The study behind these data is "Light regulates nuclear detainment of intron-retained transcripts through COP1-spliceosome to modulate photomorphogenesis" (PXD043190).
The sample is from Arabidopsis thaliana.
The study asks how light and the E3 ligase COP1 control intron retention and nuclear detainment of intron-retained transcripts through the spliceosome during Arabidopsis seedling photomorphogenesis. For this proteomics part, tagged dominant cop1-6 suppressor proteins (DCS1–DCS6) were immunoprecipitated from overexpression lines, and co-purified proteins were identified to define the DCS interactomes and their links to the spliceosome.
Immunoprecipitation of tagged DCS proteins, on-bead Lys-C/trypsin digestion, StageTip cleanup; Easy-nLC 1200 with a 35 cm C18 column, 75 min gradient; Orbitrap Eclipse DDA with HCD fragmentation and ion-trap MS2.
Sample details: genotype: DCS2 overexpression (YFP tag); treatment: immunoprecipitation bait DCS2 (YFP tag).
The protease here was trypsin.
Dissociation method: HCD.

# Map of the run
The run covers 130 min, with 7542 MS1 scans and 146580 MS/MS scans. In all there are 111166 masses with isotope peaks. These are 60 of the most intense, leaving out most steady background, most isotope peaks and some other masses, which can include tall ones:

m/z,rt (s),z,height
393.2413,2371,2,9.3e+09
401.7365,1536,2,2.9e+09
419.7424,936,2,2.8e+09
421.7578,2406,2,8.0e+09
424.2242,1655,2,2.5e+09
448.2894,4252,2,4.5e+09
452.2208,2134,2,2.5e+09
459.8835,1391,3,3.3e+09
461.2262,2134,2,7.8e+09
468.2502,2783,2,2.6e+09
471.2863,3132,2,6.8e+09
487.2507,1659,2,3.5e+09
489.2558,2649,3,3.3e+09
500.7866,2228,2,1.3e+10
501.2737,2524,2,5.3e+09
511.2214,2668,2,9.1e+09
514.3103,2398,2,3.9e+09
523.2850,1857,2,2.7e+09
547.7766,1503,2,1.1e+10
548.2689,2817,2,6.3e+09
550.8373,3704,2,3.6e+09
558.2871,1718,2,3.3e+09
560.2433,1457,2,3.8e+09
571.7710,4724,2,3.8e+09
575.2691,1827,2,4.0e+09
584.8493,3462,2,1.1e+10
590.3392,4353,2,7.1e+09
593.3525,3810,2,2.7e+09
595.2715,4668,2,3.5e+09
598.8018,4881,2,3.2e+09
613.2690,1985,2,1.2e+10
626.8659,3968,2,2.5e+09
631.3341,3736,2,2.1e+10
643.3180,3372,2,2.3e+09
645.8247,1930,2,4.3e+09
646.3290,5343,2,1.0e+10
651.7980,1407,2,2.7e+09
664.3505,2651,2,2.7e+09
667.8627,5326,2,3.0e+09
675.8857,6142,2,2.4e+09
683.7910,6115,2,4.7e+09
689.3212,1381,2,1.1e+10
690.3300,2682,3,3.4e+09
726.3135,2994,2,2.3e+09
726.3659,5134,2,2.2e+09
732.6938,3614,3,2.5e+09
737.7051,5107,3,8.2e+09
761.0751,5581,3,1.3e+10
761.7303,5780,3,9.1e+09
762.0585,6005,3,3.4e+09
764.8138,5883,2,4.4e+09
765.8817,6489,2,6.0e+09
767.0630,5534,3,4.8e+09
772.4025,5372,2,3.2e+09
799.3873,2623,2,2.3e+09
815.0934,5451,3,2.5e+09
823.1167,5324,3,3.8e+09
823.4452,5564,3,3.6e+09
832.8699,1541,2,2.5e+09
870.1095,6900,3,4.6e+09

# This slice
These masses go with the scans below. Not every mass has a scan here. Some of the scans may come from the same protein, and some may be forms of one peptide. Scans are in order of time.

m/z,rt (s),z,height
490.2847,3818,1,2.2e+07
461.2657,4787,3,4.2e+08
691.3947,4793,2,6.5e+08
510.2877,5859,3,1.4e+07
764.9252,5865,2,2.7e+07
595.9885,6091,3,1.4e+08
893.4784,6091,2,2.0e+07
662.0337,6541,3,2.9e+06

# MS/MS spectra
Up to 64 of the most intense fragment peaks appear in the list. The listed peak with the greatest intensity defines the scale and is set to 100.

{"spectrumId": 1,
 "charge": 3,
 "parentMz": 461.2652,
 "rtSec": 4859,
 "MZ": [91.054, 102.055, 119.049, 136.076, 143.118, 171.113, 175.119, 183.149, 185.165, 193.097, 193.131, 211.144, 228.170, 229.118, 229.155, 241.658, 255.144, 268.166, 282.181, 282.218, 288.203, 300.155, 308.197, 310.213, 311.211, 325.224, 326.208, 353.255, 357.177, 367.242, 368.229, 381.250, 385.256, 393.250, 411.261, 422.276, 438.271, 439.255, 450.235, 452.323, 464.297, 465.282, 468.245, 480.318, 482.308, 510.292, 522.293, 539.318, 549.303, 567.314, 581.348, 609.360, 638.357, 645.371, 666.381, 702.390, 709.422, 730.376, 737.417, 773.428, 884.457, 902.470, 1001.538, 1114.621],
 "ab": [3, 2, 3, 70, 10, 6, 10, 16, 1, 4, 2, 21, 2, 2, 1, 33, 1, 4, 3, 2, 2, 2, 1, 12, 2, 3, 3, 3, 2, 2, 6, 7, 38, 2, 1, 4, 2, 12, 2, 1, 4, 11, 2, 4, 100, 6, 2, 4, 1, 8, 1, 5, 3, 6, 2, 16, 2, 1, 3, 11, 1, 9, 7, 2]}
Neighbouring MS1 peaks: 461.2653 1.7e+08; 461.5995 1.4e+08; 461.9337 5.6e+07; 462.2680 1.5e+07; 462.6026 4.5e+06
Fragment annotation:
102.055	E immonium
136.076	Y immonium
143.118	a2
171.113	b2
175.119	y1
183.149	int(PL-CO)
193.131	y3++
211.144	int(PL)
229.118	int(VE)
241.658	y4++
268.166	b3
282.181	int(APL)
288.203	y2
300.155	int(VEA)
308.197	int(PPL)
310.213	int(PLV)
353.255	a4
357.177	int(VEAG)
367.242	y3-H2O
368.229	y3-NH3
381.250	b4
385.256	y3
439.255	int(PLVE)
452.323	a5
464.297	y4-H2O
465.282	y4-NH3
480.318	b5
482.308	y4
510.292	int(PLVEA)
549.303	y10-NH3++
567.314	int(PLVEAG)
609.360	b6
645.371	y5
702.390	y6
709.422	a8
737.417	b8
773.428	y7
884.457	y8-H2O
902.470	y8
1001.538	y9
1114.621	y10
Putative peptide: VAPLVEAGYPPLR, 0.99
Protein: DEAD-box ATP-dependent RNA helicase 35 (RH35, Q9LU46)

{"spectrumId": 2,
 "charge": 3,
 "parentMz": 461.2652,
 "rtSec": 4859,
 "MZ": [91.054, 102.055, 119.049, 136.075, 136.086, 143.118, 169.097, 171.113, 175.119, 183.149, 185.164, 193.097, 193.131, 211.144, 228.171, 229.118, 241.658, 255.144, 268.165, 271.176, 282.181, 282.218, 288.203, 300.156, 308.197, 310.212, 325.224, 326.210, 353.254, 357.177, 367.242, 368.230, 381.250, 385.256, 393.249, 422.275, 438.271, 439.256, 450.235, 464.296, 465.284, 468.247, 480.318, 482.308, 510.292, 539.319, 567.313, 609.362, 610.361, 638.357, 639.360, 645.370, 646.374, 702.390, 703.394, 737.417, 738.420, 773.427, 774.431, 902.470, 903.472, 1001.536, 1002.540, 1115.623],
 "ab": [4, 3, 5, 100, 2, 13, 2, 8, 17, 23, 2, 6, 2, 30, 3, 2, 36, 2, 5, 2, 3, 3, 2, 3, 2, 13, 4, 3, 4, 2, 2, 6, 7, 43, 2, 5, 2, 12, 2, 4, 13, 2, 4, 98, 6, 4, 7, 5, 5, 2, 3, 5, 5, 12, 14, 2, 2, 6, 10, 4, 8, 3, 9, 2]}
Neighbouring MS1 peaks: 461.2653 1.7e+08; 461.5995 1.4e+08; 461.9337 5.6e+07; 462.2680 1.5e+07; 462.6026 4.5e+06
The same precursor as scan 1 and at about the same time. Shared peaks include that scan's y3++, y4, y4++, y5, y6, y7, y8 and y9.
Fragment annotation:
102.055	E immonium
136.075	Y immonium
143.118	a2
169.097	int(AP)
171.113	b2
175.119	y1
183.149	int(PL-CO)
193.131	y3++
211.144	int(PL)
229.118	int(VE)
241.658	y4++
268.165	b3
271.176	y2-NH3
282.181	int(APL)
288.203	y2
300.156	int(VEA)
308.197	int(PPL)
310.212	int(PLV)
353.254	a4
357.177	int(VEAG)
367.242	y3-H2O
368.230	y3-NH3
381.250	b4
385.256	y3
439.256	int(PLVE)
464.296	y4-H2O
465.284	y4-NH3
480.318	b5
482.308	y4
510.292	int(PLVEA)
567.313	int(PLVEAG)
609.362	b6
645.370	y5
702.390	y6
737.417	b8
773.427	y7
902.470	y8
1001.536	y9
Putative peptide: VAPLVEAGYPPLR, 0.99
Protein: DEAD-box ATP-dependent RNA helicase 35 (RH35, Q9LU46)

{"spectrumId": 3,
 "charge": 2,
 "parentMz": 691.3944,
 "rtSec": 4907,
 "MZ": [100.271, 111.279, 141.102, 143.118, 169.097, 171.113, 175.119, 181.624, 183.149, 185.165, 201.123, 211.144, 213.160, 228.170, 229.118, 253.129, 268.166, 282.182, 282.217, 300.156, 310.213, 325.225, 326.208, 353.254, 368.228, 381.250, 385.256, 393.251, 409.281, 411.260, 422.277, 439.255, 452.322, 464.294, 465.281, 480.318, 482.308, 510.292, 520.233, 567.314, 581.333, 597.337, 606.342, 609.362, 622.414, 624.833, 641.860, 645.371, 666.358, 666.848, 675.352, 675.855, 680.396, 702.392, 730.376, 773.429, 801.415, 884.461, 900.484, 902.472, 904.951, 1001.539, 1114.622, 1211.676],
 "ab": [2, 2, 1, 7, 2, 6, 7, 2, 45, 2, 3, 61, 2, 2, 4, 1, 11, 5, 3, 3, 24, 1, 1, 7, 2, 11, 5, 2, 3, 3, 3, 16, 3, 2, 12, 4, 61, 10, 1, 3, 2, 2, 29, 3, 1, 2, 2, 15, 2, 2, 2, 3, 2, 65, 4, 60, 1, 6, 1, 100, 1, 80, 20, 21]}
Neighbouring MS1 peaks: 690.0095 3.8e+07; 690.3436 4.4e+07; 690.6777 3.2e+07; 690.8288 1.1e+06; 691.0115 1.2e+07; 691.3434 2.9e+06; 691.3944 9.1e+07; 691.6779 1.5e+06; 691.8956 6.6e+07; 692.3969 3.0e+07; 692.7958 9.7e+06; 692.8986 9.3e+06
The same neutral mass as scan 1, at another charge. Shared peaks include scan 1's y3, y4, y5, y6, y7, y8, y9 and y10.
Fragment annotation:
141.102	int(AP-CO)
143.118	a2
169.097	int(AP)
171.113	b2
175.119	y1
183.149	int(PL-CO)
185.165	int(LV-CO)
201.123	int(VE-CO)
211.144	int(PL)
213.160	int(LV)
229.118	int(VE)
268.166	b3
282.182	int(APL)
300.156	int(VEA)
310.213	int(PLV)
353.254	a4
368.228	y3-NH3
381.250	b4
385.256	y3
439.255	int(PLVE)
452.322	a5
464.294	y4-H2O
465.281	y4-NH3
480.318	b5
482.308	y4
510.292	int(PLVEA)
567.314	int(PLVEAG)
597.337	y11-H2O++
606.342	y11++
609.362	b6
641.860	y12++
645.371	y5
680.396	b7
702.392	y6
773.429	y7
884.461	y8-H2O
900.484	b9
902.472	y8
1001.539	y9
1114.622	y10
1211.676	y11
Putative peptide: VAPLVEAGYPPLR, 0.99
Protein: DEAD-box ATP-dependent RNA helicase 35 (RH35, Q9LU46)

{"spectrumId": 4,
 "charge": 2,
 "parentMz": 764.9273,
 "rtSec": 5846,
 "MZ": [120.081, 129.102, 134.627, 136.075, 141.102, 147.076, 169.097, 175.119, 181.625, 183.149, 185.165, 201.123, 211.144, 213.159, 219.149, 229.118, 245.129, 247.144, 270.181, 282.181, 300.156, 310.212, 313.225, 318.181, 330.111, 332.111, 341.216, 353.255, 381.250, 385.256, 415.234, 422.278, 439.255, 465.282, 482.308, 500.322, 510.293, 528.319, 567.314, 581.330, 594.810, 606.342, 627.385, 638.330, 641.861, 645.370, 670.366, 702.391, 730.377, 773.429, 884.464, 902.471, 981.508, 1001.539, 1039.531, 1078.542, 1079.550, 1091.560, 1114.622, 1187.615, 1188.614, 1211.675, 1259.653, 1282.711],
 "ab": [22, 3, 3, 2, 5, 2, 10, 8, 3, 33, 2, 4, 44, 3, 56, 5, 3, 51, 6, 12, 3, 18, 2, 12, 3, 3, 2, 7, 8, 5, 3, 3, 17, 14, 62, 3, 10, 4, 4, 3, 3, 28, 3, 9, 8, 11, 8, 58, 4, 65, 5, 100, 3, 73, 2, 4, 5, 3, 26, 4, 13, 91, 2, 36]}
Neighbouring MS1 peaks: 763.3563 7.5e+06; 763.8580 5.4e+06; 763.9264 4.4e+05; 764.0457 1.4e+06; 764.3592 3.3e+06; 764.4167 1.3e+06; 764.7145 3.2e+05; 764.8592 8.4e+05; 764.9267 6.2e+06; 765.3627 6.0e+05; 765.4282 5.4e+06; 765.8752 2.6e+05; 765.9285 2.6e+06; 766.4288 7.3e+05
Compared with scan 3, the neutral mass is about 147.07 Da heavier. The peaks in common include that scan's y6, y7, y8, y9, y10, y11, y11++ and y12++. Moved by the same mass: scan 3's b2 to 318.181 (b3 here), b3 to 415.234 (b4 here), b4 to 528.319 (b5 here), b5 to 627.385 (b6 here).
Fragment annotation:
120.081	F immonium
136.075	Y immonium
141.102	int(AP-CO)
169.097	int(AP)
175.119	y1
183.149	int(PL-CO)
185.165	int(LV-CO)
201.123	int(VE-CO)
211.144	int(PL)
213.159	int(LV)
219.149	a2
229.118	int(VE)
247.144	b2
282.181	int(APL)
300.156	int(VEA)
310.212	int(PLV)
318.181	b3
381.250	int(VAPL)
385.256	y3
415.234	b4
439.255	int(PLVE)
465.282	y4-NH3
482.308	y4
500.322	a5
510.293	int(PLVEA)
528.319	b5
567.314	int(PLVEAG)
606.342	y11++
627.385	b6
641.861	y12++
645.370	y5
702.391	y6
773.429	y7
884.464	y8-H2O
902.471	y8
1001.539	y9
1114.622	y10
1211.675	y11
1282.711	y12
Putative peptide: FVAPLVEAGYPPLR, 0.99
Protein: DEAD-box ATP-dependent RNA helicase 35 (RH35, Q9LU46)

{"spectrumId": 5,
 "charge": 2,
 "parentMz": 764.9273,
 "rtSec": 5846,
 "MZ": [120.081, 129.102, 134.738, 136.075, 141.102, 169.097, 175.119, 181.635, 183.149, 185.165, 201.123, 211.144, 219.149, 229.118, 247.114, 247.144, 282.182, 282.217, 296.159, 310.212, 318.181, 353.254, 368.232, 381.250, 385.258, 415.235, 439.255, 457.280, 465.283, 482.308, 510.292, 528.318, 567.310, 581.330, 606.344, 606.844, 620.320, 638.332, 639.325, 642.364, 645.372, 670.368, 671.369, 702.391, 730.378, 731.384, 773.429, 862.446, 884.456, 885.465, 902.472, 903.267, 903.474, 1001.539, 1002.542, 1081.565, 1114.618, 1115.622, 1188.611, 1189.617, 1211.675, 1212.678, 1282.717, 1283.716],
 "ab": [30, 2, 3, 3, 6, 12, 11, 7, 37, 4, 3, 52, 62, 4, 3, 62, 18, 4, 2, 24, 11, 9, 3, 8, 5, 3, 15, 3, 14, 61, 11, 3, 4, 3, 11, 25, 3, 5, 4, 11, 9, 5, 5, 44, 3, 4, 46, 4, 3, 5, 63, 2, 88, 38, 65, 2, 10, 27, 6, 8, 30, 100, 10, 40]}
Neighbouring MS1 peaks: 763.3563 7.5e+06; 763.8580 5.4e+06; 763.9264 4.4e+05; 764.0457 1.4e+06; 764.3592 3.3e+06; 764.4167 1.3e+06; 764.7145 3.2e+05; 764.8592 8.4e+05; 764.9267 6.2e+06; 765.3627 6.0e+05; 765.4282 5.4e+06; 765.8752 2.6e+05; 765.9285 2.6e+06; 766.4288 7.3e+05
The same precursor as scan 4 and at about the same time. Recurring here: that scan's y6, y7, y8, y9, y10, y11, y11++ and y12.
Fragment annotation:
120.081	F immonium
136.075	Y immonium
141.102	int(AP-CO)
169.097	int(AP)
175.119	y1
183.149	int(PL-CO)
201.123	int(VE-CO)
211.144	int(PL)
219.149	a2
229.118	int(VE)
247.144	b2
282.182	int(APL)
310.212	int(PLV)
318.181	b3
368.232	y3-NH3
381.250	int(VAPL)
385.258	y3
415.235	b4
439.255	int(PLVE)
465.283	y4-NH3
482.308	y4
510.292	int(PLVEA)
528.318	b5
567.310	int(PLVEAG)
606.344	y11++
645.372	y5
702.391	y6
773.429	y7
884.456	y8-H2O
902.472	y8
1001.539	y9
1114.618	y10
1211.675	y11
1282.717	y12
Putative peptide: FVAPLVEAGYPPLR, 0.99
Protein: DEAD-box ATP-dependent RNA helicase 35 (RH35, Q9LU46)

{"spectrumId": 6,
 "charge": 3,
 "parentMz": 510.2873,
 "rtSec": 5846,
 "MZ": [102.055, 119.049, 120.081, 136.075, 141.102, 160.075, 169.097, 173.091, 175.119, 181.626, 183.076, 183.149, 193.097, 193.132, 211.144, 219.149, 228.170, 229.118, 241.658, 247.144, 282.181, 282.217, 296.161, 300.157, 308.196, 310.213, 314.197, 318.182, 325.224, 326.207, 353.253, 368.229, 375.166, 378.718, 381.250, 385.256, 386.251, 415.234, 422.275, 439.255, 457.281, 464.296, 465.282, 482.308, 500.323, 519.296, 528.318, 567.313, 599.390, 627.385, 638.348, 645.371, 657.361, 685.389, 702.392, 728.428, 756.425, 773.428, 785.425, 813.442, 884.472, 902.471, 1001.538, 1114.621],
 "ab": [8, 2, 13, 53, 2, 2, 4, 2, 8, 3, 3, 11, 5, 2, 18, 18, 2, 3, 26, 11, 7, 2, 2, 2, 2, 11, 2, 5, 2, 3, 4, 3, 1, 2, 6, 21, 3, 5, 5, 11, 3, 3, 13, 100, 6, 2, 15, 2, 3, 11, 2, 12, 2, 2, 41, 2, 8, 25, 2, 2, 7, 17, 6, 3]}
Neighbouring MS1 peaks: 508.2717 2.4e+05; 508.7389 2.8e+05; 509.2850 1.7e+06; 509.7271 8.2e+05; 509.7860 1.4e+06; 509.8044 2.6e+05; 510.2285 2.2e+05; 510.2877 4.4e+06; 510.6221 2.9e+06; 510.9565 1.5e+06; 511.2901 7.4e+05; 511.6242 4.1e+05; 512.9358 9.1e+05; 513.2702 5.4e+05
The same neutral mass as scan 4, in a different charge state and at about the same time. The peaks in common include that scan's y3, y4, y5, y6, y7, y8, y9 and y10.
Fragment annotation:
102.055	E immonium
120.081	F immonium
136.075	Y immonium
141.102	int(AP-CO)
169.097	int(AP)
175.119	y1
183.149	int(PL-CO)
193.132	y3++
211.144	int(PL)
219.149	a2
229.118	int(VE)
241.658	y4++
247.144	b2
282.181	int(APL)
300.157	int(VEA)
308.196	int(PPL)
310.213	int(PLV)
318.182	b3
368.229	y3-NH3
381.250	int(VAPL)
385.256	y3
415.234	b4
439.255	int(PLVE)
464.296	y4-H2O
465.282	y4-NH3
482.308	y4
500.323	a5
528.318	b5
567.313	int(PLVEAG)
599.390	a6
627.385	b6
645.371	y5
702.392	y6
728.428	a7
756.425	b7
773.428	y7
902.471	y8
1001.538	y9
1114.621	y10
Putative peptide: FVAPLVEAGYPPLR, 0.99
Protein: DEAD-box ATP-dependent RNA helicase 35 (RH35, Q9LU46)

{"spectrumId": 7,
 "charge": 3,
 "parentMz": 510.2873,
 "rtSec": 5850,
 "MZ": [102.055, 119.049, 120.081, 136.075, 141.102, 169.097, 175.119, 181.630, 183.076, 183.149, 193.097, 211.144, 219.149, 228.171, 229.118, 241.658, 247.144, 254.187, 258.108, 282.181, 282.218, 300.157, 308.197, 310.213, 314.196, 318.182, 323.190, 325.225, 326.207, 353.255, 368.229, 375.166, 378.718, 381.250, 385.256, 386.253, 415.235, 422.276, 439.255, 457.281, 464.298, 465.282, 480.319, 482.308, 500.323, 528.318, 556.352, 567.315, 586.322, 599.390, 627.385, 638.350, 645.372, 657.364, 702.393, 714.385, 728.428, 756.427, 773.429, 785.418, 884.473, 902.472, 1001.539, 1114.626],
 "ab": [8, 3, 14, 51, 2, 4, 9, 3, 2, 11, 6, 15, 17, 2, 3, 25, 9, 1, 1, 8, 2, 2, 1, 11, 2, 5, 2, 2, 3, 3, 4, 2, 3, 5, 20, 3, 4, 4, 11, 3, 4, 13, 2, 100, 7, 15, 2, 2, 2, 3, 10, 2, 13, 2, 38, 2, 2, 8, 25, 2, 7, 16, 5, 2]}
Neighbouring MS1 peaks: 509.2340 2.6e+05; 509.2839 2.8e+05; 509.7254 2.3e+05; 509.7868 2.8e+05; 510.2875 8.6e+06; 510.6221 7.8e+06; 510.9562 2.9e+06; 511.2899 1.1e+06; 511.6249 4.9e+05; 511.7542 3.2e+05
Same precursor as scan 6 and at about the same time. Shared peaks include scan 6's y4, y4++, y5, y6, y7, y8, y9 and y10.
Fragment annotation:
102.055	E immonium
120.081	F immonium
136.075	Y immonium
141.102	int(AP-CO)
169.097	int(AP)
175.119	y1
183.149	int(PL-CO)
211.144	int(PL)
219.149	a2
229.118	int(VE)
241.658	y4++
247.144	b2
258.108	int(EAG)
282.181	int(APL)
300.157	int(VEA)
308.197	int(PPL)
310.213	int(PLV)
318.182	b3
323.190	y5++
368.229	y3-NH3
381.250	int(VAPL)
385.256	y3
415.235	b4
439.255	int(PLVE)
464.298	y4-H2O
465.282	y4-NH3
482.308	y4
500.323	a5
528.318	b5
567.315	int(PLVEAG)
599.390	a6
627.385	b6
645.372	y5
702.393	y6
756.427	b7
773.429	y7
902.472	y8
1001.539	y9
1114.626	y10
Putative peptide: FVAPLVEAGYPPLR, 0.99
Protein: DEAD-box ATP-dependent RNA helicase 35 (RH35, Q9LU46)

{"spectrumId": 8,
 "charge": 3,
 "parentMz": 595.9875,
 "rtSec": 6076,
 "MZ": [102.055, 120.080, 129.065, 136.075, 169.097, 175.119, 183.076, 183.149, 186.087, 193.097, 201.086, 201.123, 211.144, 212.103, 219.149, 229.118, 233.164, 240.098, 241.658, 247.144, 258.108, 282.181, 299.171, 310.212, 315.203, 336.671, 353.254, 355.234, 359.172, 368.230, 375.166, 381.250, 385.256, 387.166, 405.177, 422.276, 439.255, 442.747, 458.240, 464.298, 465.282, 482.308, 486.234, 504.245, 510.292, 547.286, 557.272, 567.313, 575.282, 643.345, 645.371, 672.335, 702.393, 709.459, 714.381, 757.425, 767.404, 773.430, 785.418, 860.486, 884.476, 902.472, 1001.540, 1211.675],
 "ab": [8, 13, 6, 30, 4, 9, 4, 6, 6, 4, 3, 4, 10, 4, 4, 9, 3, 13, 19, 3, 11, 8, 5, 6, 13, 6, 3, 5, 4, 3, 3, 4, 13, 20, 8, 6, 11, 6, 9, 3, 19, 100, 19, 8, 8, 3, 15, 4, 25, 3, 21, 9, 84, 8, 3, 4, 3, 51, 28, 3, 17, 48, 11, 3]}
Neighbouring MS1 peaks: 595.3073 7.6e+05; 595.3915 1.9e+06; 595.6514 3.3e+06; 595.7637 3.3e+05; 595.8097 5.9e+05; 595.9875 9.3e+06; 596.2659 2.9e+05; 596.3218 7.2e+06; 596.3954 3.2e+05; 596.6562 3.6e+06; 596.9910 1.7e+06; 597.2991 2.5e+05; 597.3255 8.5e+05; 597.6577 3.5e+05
Relative to scan 6, the neutral mass is about 257.10 Da heavier. The peaks in common include that scan's y3, y4, y4++, y5, y6, y7, y8 and y9. Shifted by that mass: that scan's b2 to 504.245 (b4 here), b3 to 575.282 (b5 here), b4 to 672.335 (b6 here), b5 to 785.418 (b7 here).
Fragment annotation:
102.055	a1
120.080	F immonium
129.065	int(AG)
136.075	Y immonium
169.097	int(AP)
175.119	y1
183.076	int(EA-H2O)
183.149	int(PL-CO)
201.086	int(EA)
201.123	int(VE-CO)
211.144	int(PL)
219.149	int(FV-CO)
229.118	int(VE)
240.098	b2-H2O
241.658	y4++
247.144	int(FV)
258.108	b2
282.181	int(APL)
310.212	int(PLV)
368.230	y3-NH3
381.250	int(VAPL)
385.256	y3
387.166	b3-H2O
405.177	b3
439.255	int(PLVE)
464.298	y4-H2O
465.282	y4-NH3
482.308	y4
486.234	b4-H2O
504.245	b4
510.292	int(PLVEA)
547.286	a5
557.272	b5-H2O
567.313	int(PLVEAG)
575.282	b5
645.371	y5
672.335	b6
702.393	y6
757.425	a7
767.404	b7-H2O
773.430	y7
785.418	b7
902.472	y8
1001.540	y9
1211.675	y11
Putative peptide: EQFVAPLVEAGYPPLR, 0.99
Protein: DEAD-box ATP-dependent RNA helicase 35 (RH35, Q9LU46)

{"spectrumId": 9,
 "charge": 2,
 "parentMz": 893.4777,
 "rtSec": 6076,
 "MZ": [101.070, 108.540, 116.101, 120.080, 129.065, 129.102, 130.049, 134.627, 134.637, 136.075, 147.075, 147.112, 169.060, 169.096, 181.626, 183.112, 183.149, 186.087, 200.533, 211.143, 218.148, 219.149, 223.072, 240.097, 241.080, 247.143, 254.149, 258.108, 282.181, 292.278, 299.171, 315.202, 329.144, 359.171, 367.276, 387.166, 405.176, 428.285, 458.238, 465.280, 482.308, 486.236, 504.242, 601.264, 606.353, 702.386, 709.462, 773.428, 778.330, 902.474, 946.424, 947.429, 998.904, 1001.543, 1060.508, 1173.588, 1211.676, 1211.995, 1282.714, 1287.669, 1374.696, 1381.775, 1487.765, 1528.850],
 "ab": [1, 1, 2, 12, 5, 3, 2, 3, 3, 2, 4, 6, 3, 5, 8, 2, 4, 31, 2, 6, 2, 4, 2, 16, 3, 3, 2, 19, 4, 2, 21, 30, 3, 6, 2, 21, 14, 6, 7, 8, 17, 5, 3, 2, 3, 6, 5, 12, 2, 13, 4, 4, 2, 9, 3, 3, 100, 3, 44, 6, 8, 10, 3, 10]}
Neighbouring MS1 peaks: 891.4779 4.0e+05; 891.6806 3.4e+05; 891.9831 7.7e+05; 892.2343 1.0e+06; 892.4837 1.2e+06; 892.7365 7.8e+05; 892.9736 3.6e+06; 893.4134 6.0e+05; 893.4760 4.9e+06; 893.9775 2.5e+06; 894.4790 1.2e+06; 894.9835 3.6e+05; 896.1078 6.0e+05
Same neutral mass as scan 8, in a different charge state and at about the same time. Shared peaks include that scan's b3, b4, y4, y6, y7, y8, y9 and y11.
Fragment annotation:
101.070	Q immonium
120.080	F immonium
129.065	int(AG)
136.075	Y immonium
169.096	int(AP)
183.149	int(PL-CO)
211.143	int(PL)
219.149	int(FV-CO)
240.097	b2-H2O
241.080	b2-NH3
247.143	int(FV)
258.108	b2
282.181	int(APL)
387.166	b3-H2O
405.176	b3
465.280	y4-NH3
482.308	y4
486.236	b4-H2O
504.242	b4
702.386	y6
773.428	y7
902.474	y8
1001.543	y9
1211.676	y11
1282.714	y12
1381.775	y13
1528.850	y14
Putative peptide: EQFVAPLVEAGYPPLR, 0.99
Protein: DEAD-box ATP-dependent RNA helicase 35 (RH35, Q9LU46)

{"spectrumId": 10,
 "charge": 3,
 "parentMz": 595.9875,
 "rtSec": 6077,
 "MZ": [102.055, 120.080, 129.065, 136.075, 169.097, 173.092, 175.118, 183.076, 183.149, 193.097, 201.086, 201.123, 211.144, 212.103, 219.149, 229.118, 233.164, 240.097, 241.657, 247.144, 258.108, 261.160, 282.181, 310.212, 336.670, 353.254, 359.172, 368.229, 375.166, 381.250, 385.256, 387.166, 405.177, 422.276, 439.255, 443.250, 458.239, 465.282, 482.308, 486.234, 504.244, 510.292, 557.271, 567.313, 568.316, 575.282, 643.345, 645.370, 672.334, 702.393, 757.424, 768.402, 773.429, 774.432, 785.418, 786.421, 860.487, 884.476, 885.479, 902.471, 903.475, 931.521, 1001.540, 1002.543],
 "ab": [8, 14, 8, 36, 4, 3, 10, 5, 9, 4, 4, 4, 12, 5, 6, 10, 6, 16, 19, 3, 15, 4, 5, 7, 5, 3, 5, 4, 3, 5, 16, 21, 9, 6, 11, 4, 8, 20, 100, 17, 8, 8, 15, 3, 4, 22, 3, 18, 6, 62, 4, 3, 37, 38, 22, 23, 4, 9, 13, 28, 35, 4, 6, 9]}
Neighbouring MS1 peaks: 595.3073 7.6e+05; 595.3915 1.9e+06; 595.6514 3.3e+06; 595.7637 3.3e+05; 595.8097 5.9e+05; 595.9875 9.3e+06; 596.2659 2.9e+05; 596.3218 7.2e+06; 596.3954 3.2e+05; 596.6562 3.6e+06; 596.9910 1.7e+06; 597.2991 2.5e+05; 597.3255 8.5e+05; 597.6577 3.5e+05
Same precursor as scan 8 and at about the same time. Recurring here: scan 8's y3, y4, y4++, y5, y6, y7, y8 and y9.
Fragment annotation:
102.055	a1
120.080	F immonium
129.065	int(AG)
136.075	Y immonium
169.097	int(AP)
173.092	int(EA-CO)
175.118	y1
183.076	int(EA-H2O)
183.149	int(PL-CO)
201.086	int(EA)
201.123	int(VE-CO)
211.144	int(PL)
219.149	int(FV-CO)
229.118	int(VE)
240.097	b2-H2O
241.657	y4++
247.144	int(FV)
258.108	b2
282.181	int(APL)
310.212	int(PLV)
368.229	y3-NH3
381.250	int(VAPL)
385.256	y3
387.166	b3-H2O
405.177	b3
439.255	int(PLVE)
465.282	y4-NH3
482.308	y4
486.234	b4-H2O
504.244	b4
510.292	y14+++
557.271	b5-H2O
567.313	int(PLVEAG)
575.282	b5
645.370	y5
672.334	b6
702.393	y6
757.424	a7
773.429	y7
785.418	b7
786.421	b7 isotope
902.471	y8
1001.540	y9
Putative peptide: EQFVAPLVEAGYPPLR, 0.99
Protein: DEAD-box ATP-dependent RNA helicase 35 (RH35, Q9LU46)

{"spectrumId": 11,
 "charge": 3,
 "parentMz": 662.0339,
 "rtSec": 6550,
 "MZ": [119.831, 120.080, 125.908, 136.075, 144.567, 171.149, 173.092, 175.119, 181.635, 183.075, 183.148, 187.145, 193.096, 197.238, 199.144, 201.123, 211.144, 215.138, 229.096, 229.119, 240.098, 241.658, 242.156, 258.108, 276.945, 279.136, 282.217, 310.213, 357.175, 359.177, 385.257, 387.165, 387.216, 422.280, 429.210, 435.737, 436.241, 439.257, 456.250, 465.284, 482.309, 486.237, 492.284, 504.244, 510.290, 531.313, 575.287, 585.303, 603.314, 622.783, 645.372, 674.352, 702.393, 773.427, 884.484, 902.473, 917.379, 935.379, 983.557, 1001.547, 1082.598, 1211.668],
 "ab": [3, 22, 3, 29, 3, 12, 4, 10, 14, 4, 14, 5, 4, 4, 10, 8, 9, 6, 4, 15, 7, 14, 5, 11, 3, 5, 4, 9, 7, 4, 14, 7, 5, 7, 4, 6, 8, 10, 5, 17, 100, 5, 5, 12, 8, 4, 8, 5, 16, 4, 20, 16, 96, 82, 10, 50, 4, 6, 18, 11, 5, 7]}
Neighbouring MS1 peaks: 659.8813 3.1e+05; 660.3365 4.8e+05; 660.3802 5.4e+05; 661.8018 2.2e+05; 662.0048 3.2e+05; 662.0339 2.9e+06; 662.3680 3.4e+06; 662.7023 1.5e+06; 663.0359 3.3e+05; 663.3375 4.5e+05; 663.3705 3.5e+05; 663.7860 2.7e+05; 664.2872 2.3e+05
Against scan 9, this peptide measures about 198.14 Da heavier. Shared peaks include that scan's y4, y8 and y9. Moved by the same mass: that scan's b2 to 456.250 (b4 here), b3 to 603.314 (b5 here).
Fragment annotation:
120.080	F immonium
136.075	Y immonium
171.149	a2
175.119	y1
183.148	int(PL-CO)
199.144	b2
201.123	int(VE-CO)
211.144	int(PL)
229.119	int(VE)
240.098	int(EQ-H2O)
241.658	y4++
258.108	int(EQ)
310.213	int(PLV)
357.175	int(VEQ)
385.257	y3
387.216	y7++
439.257	int(PLVE)
456.250	b4
465.284	y4-NH3
482.309	y4
504.244	int(VEQF)
510.290	int(PLVEA)
585.303	b5-H2O
603.314	b5
645.372	y5
773.427	b7
884.484	y16-H2O++
902.473	y8
983.557	b9
1001.547	y9
1211.668	b11
Putative peptide: VVEQFVAPLVEAGYPPLR, 0.99
Protein: DEAD-box ATP-dependent RNA helicase 35 (RH35, Q9LU46)

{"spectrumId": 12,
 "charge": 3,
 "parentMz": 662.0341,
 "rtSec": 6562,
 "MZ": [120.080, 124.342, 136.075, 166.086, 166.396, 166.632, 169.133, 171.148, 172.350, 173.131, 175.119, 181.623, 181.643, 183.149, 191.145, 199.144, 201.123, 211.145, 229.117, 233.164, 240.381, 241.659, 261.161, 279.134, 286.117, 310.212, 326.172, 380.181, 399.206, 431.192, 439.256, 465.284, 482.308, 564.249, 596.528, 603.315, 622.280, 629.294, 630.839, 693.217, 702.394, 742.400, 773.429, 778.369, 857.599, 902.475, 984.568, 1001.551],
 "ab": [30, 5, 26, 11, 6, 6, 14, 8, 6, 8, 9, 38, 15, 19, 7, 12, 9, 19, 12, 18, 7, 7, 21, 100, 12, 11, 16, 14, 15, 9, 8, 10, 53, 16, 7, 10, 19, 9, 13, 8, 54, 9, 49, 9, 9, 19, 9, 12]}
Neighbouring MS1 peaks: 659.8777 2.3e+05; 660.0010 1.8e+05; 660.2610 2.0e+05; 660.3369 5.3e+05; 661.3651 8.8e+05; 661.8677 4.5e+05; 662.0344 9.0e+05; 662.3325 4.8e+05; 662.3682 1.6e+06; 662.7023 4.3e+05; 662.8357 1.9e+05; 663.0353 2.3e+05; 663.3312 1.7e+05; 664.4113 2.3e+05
Same precursor as scan 11 and at about the same time. The peaks in common include that scan's b2, b5, b7, y1, y4, y4++, y8 and y9.
Fragment annotation:
120.080	F immonium
136.075	Y immonium
171.148	a2
175.119	y1
199.144	b2
241.659	y4++
310.212	int(PLV)
439.256	int(PLVE)
465.284	y4-NH3
482.308	y4
603.315	b5
702.394	b6
773.429	b7
902.475	y8
1001.551	y9
Putative peptide: VVEQFVAPLVEAGYPPLR, 0.90
Protein: DEAD-box ATP-dependent RNA helicase 35 (RH35, Q9LU46)

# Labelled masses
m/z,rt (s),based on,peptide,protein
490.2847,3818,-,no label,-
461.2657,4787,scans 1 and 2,VAPLVEAGYPPLR,RH35
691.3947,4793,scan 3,VAPLVEAGYPPLR,RH35
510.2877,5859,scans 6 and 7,FVAPLVEAGYPPLR,RH35
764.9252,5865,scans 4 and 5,FVAPLVEAGYPPLR,RH35
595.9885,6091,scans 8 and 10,EQFVAPLVEAGYPPLR,RH35
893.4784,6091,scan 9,EQFVAPLVEAGYPPLR,RH35
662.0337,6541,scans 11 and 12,VVEQFVAPLVEAGYPPLR,RH35

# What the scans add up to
- Scans 1, 2, 3, 4, 5, 6, 7, 8, 9, 10, 11 and 12: 4 peptides of DEAD-box ATP-dependent RNA helicase 35 (RH35, Q9LU46). These scans cover residues 241-258 of its 591 residues.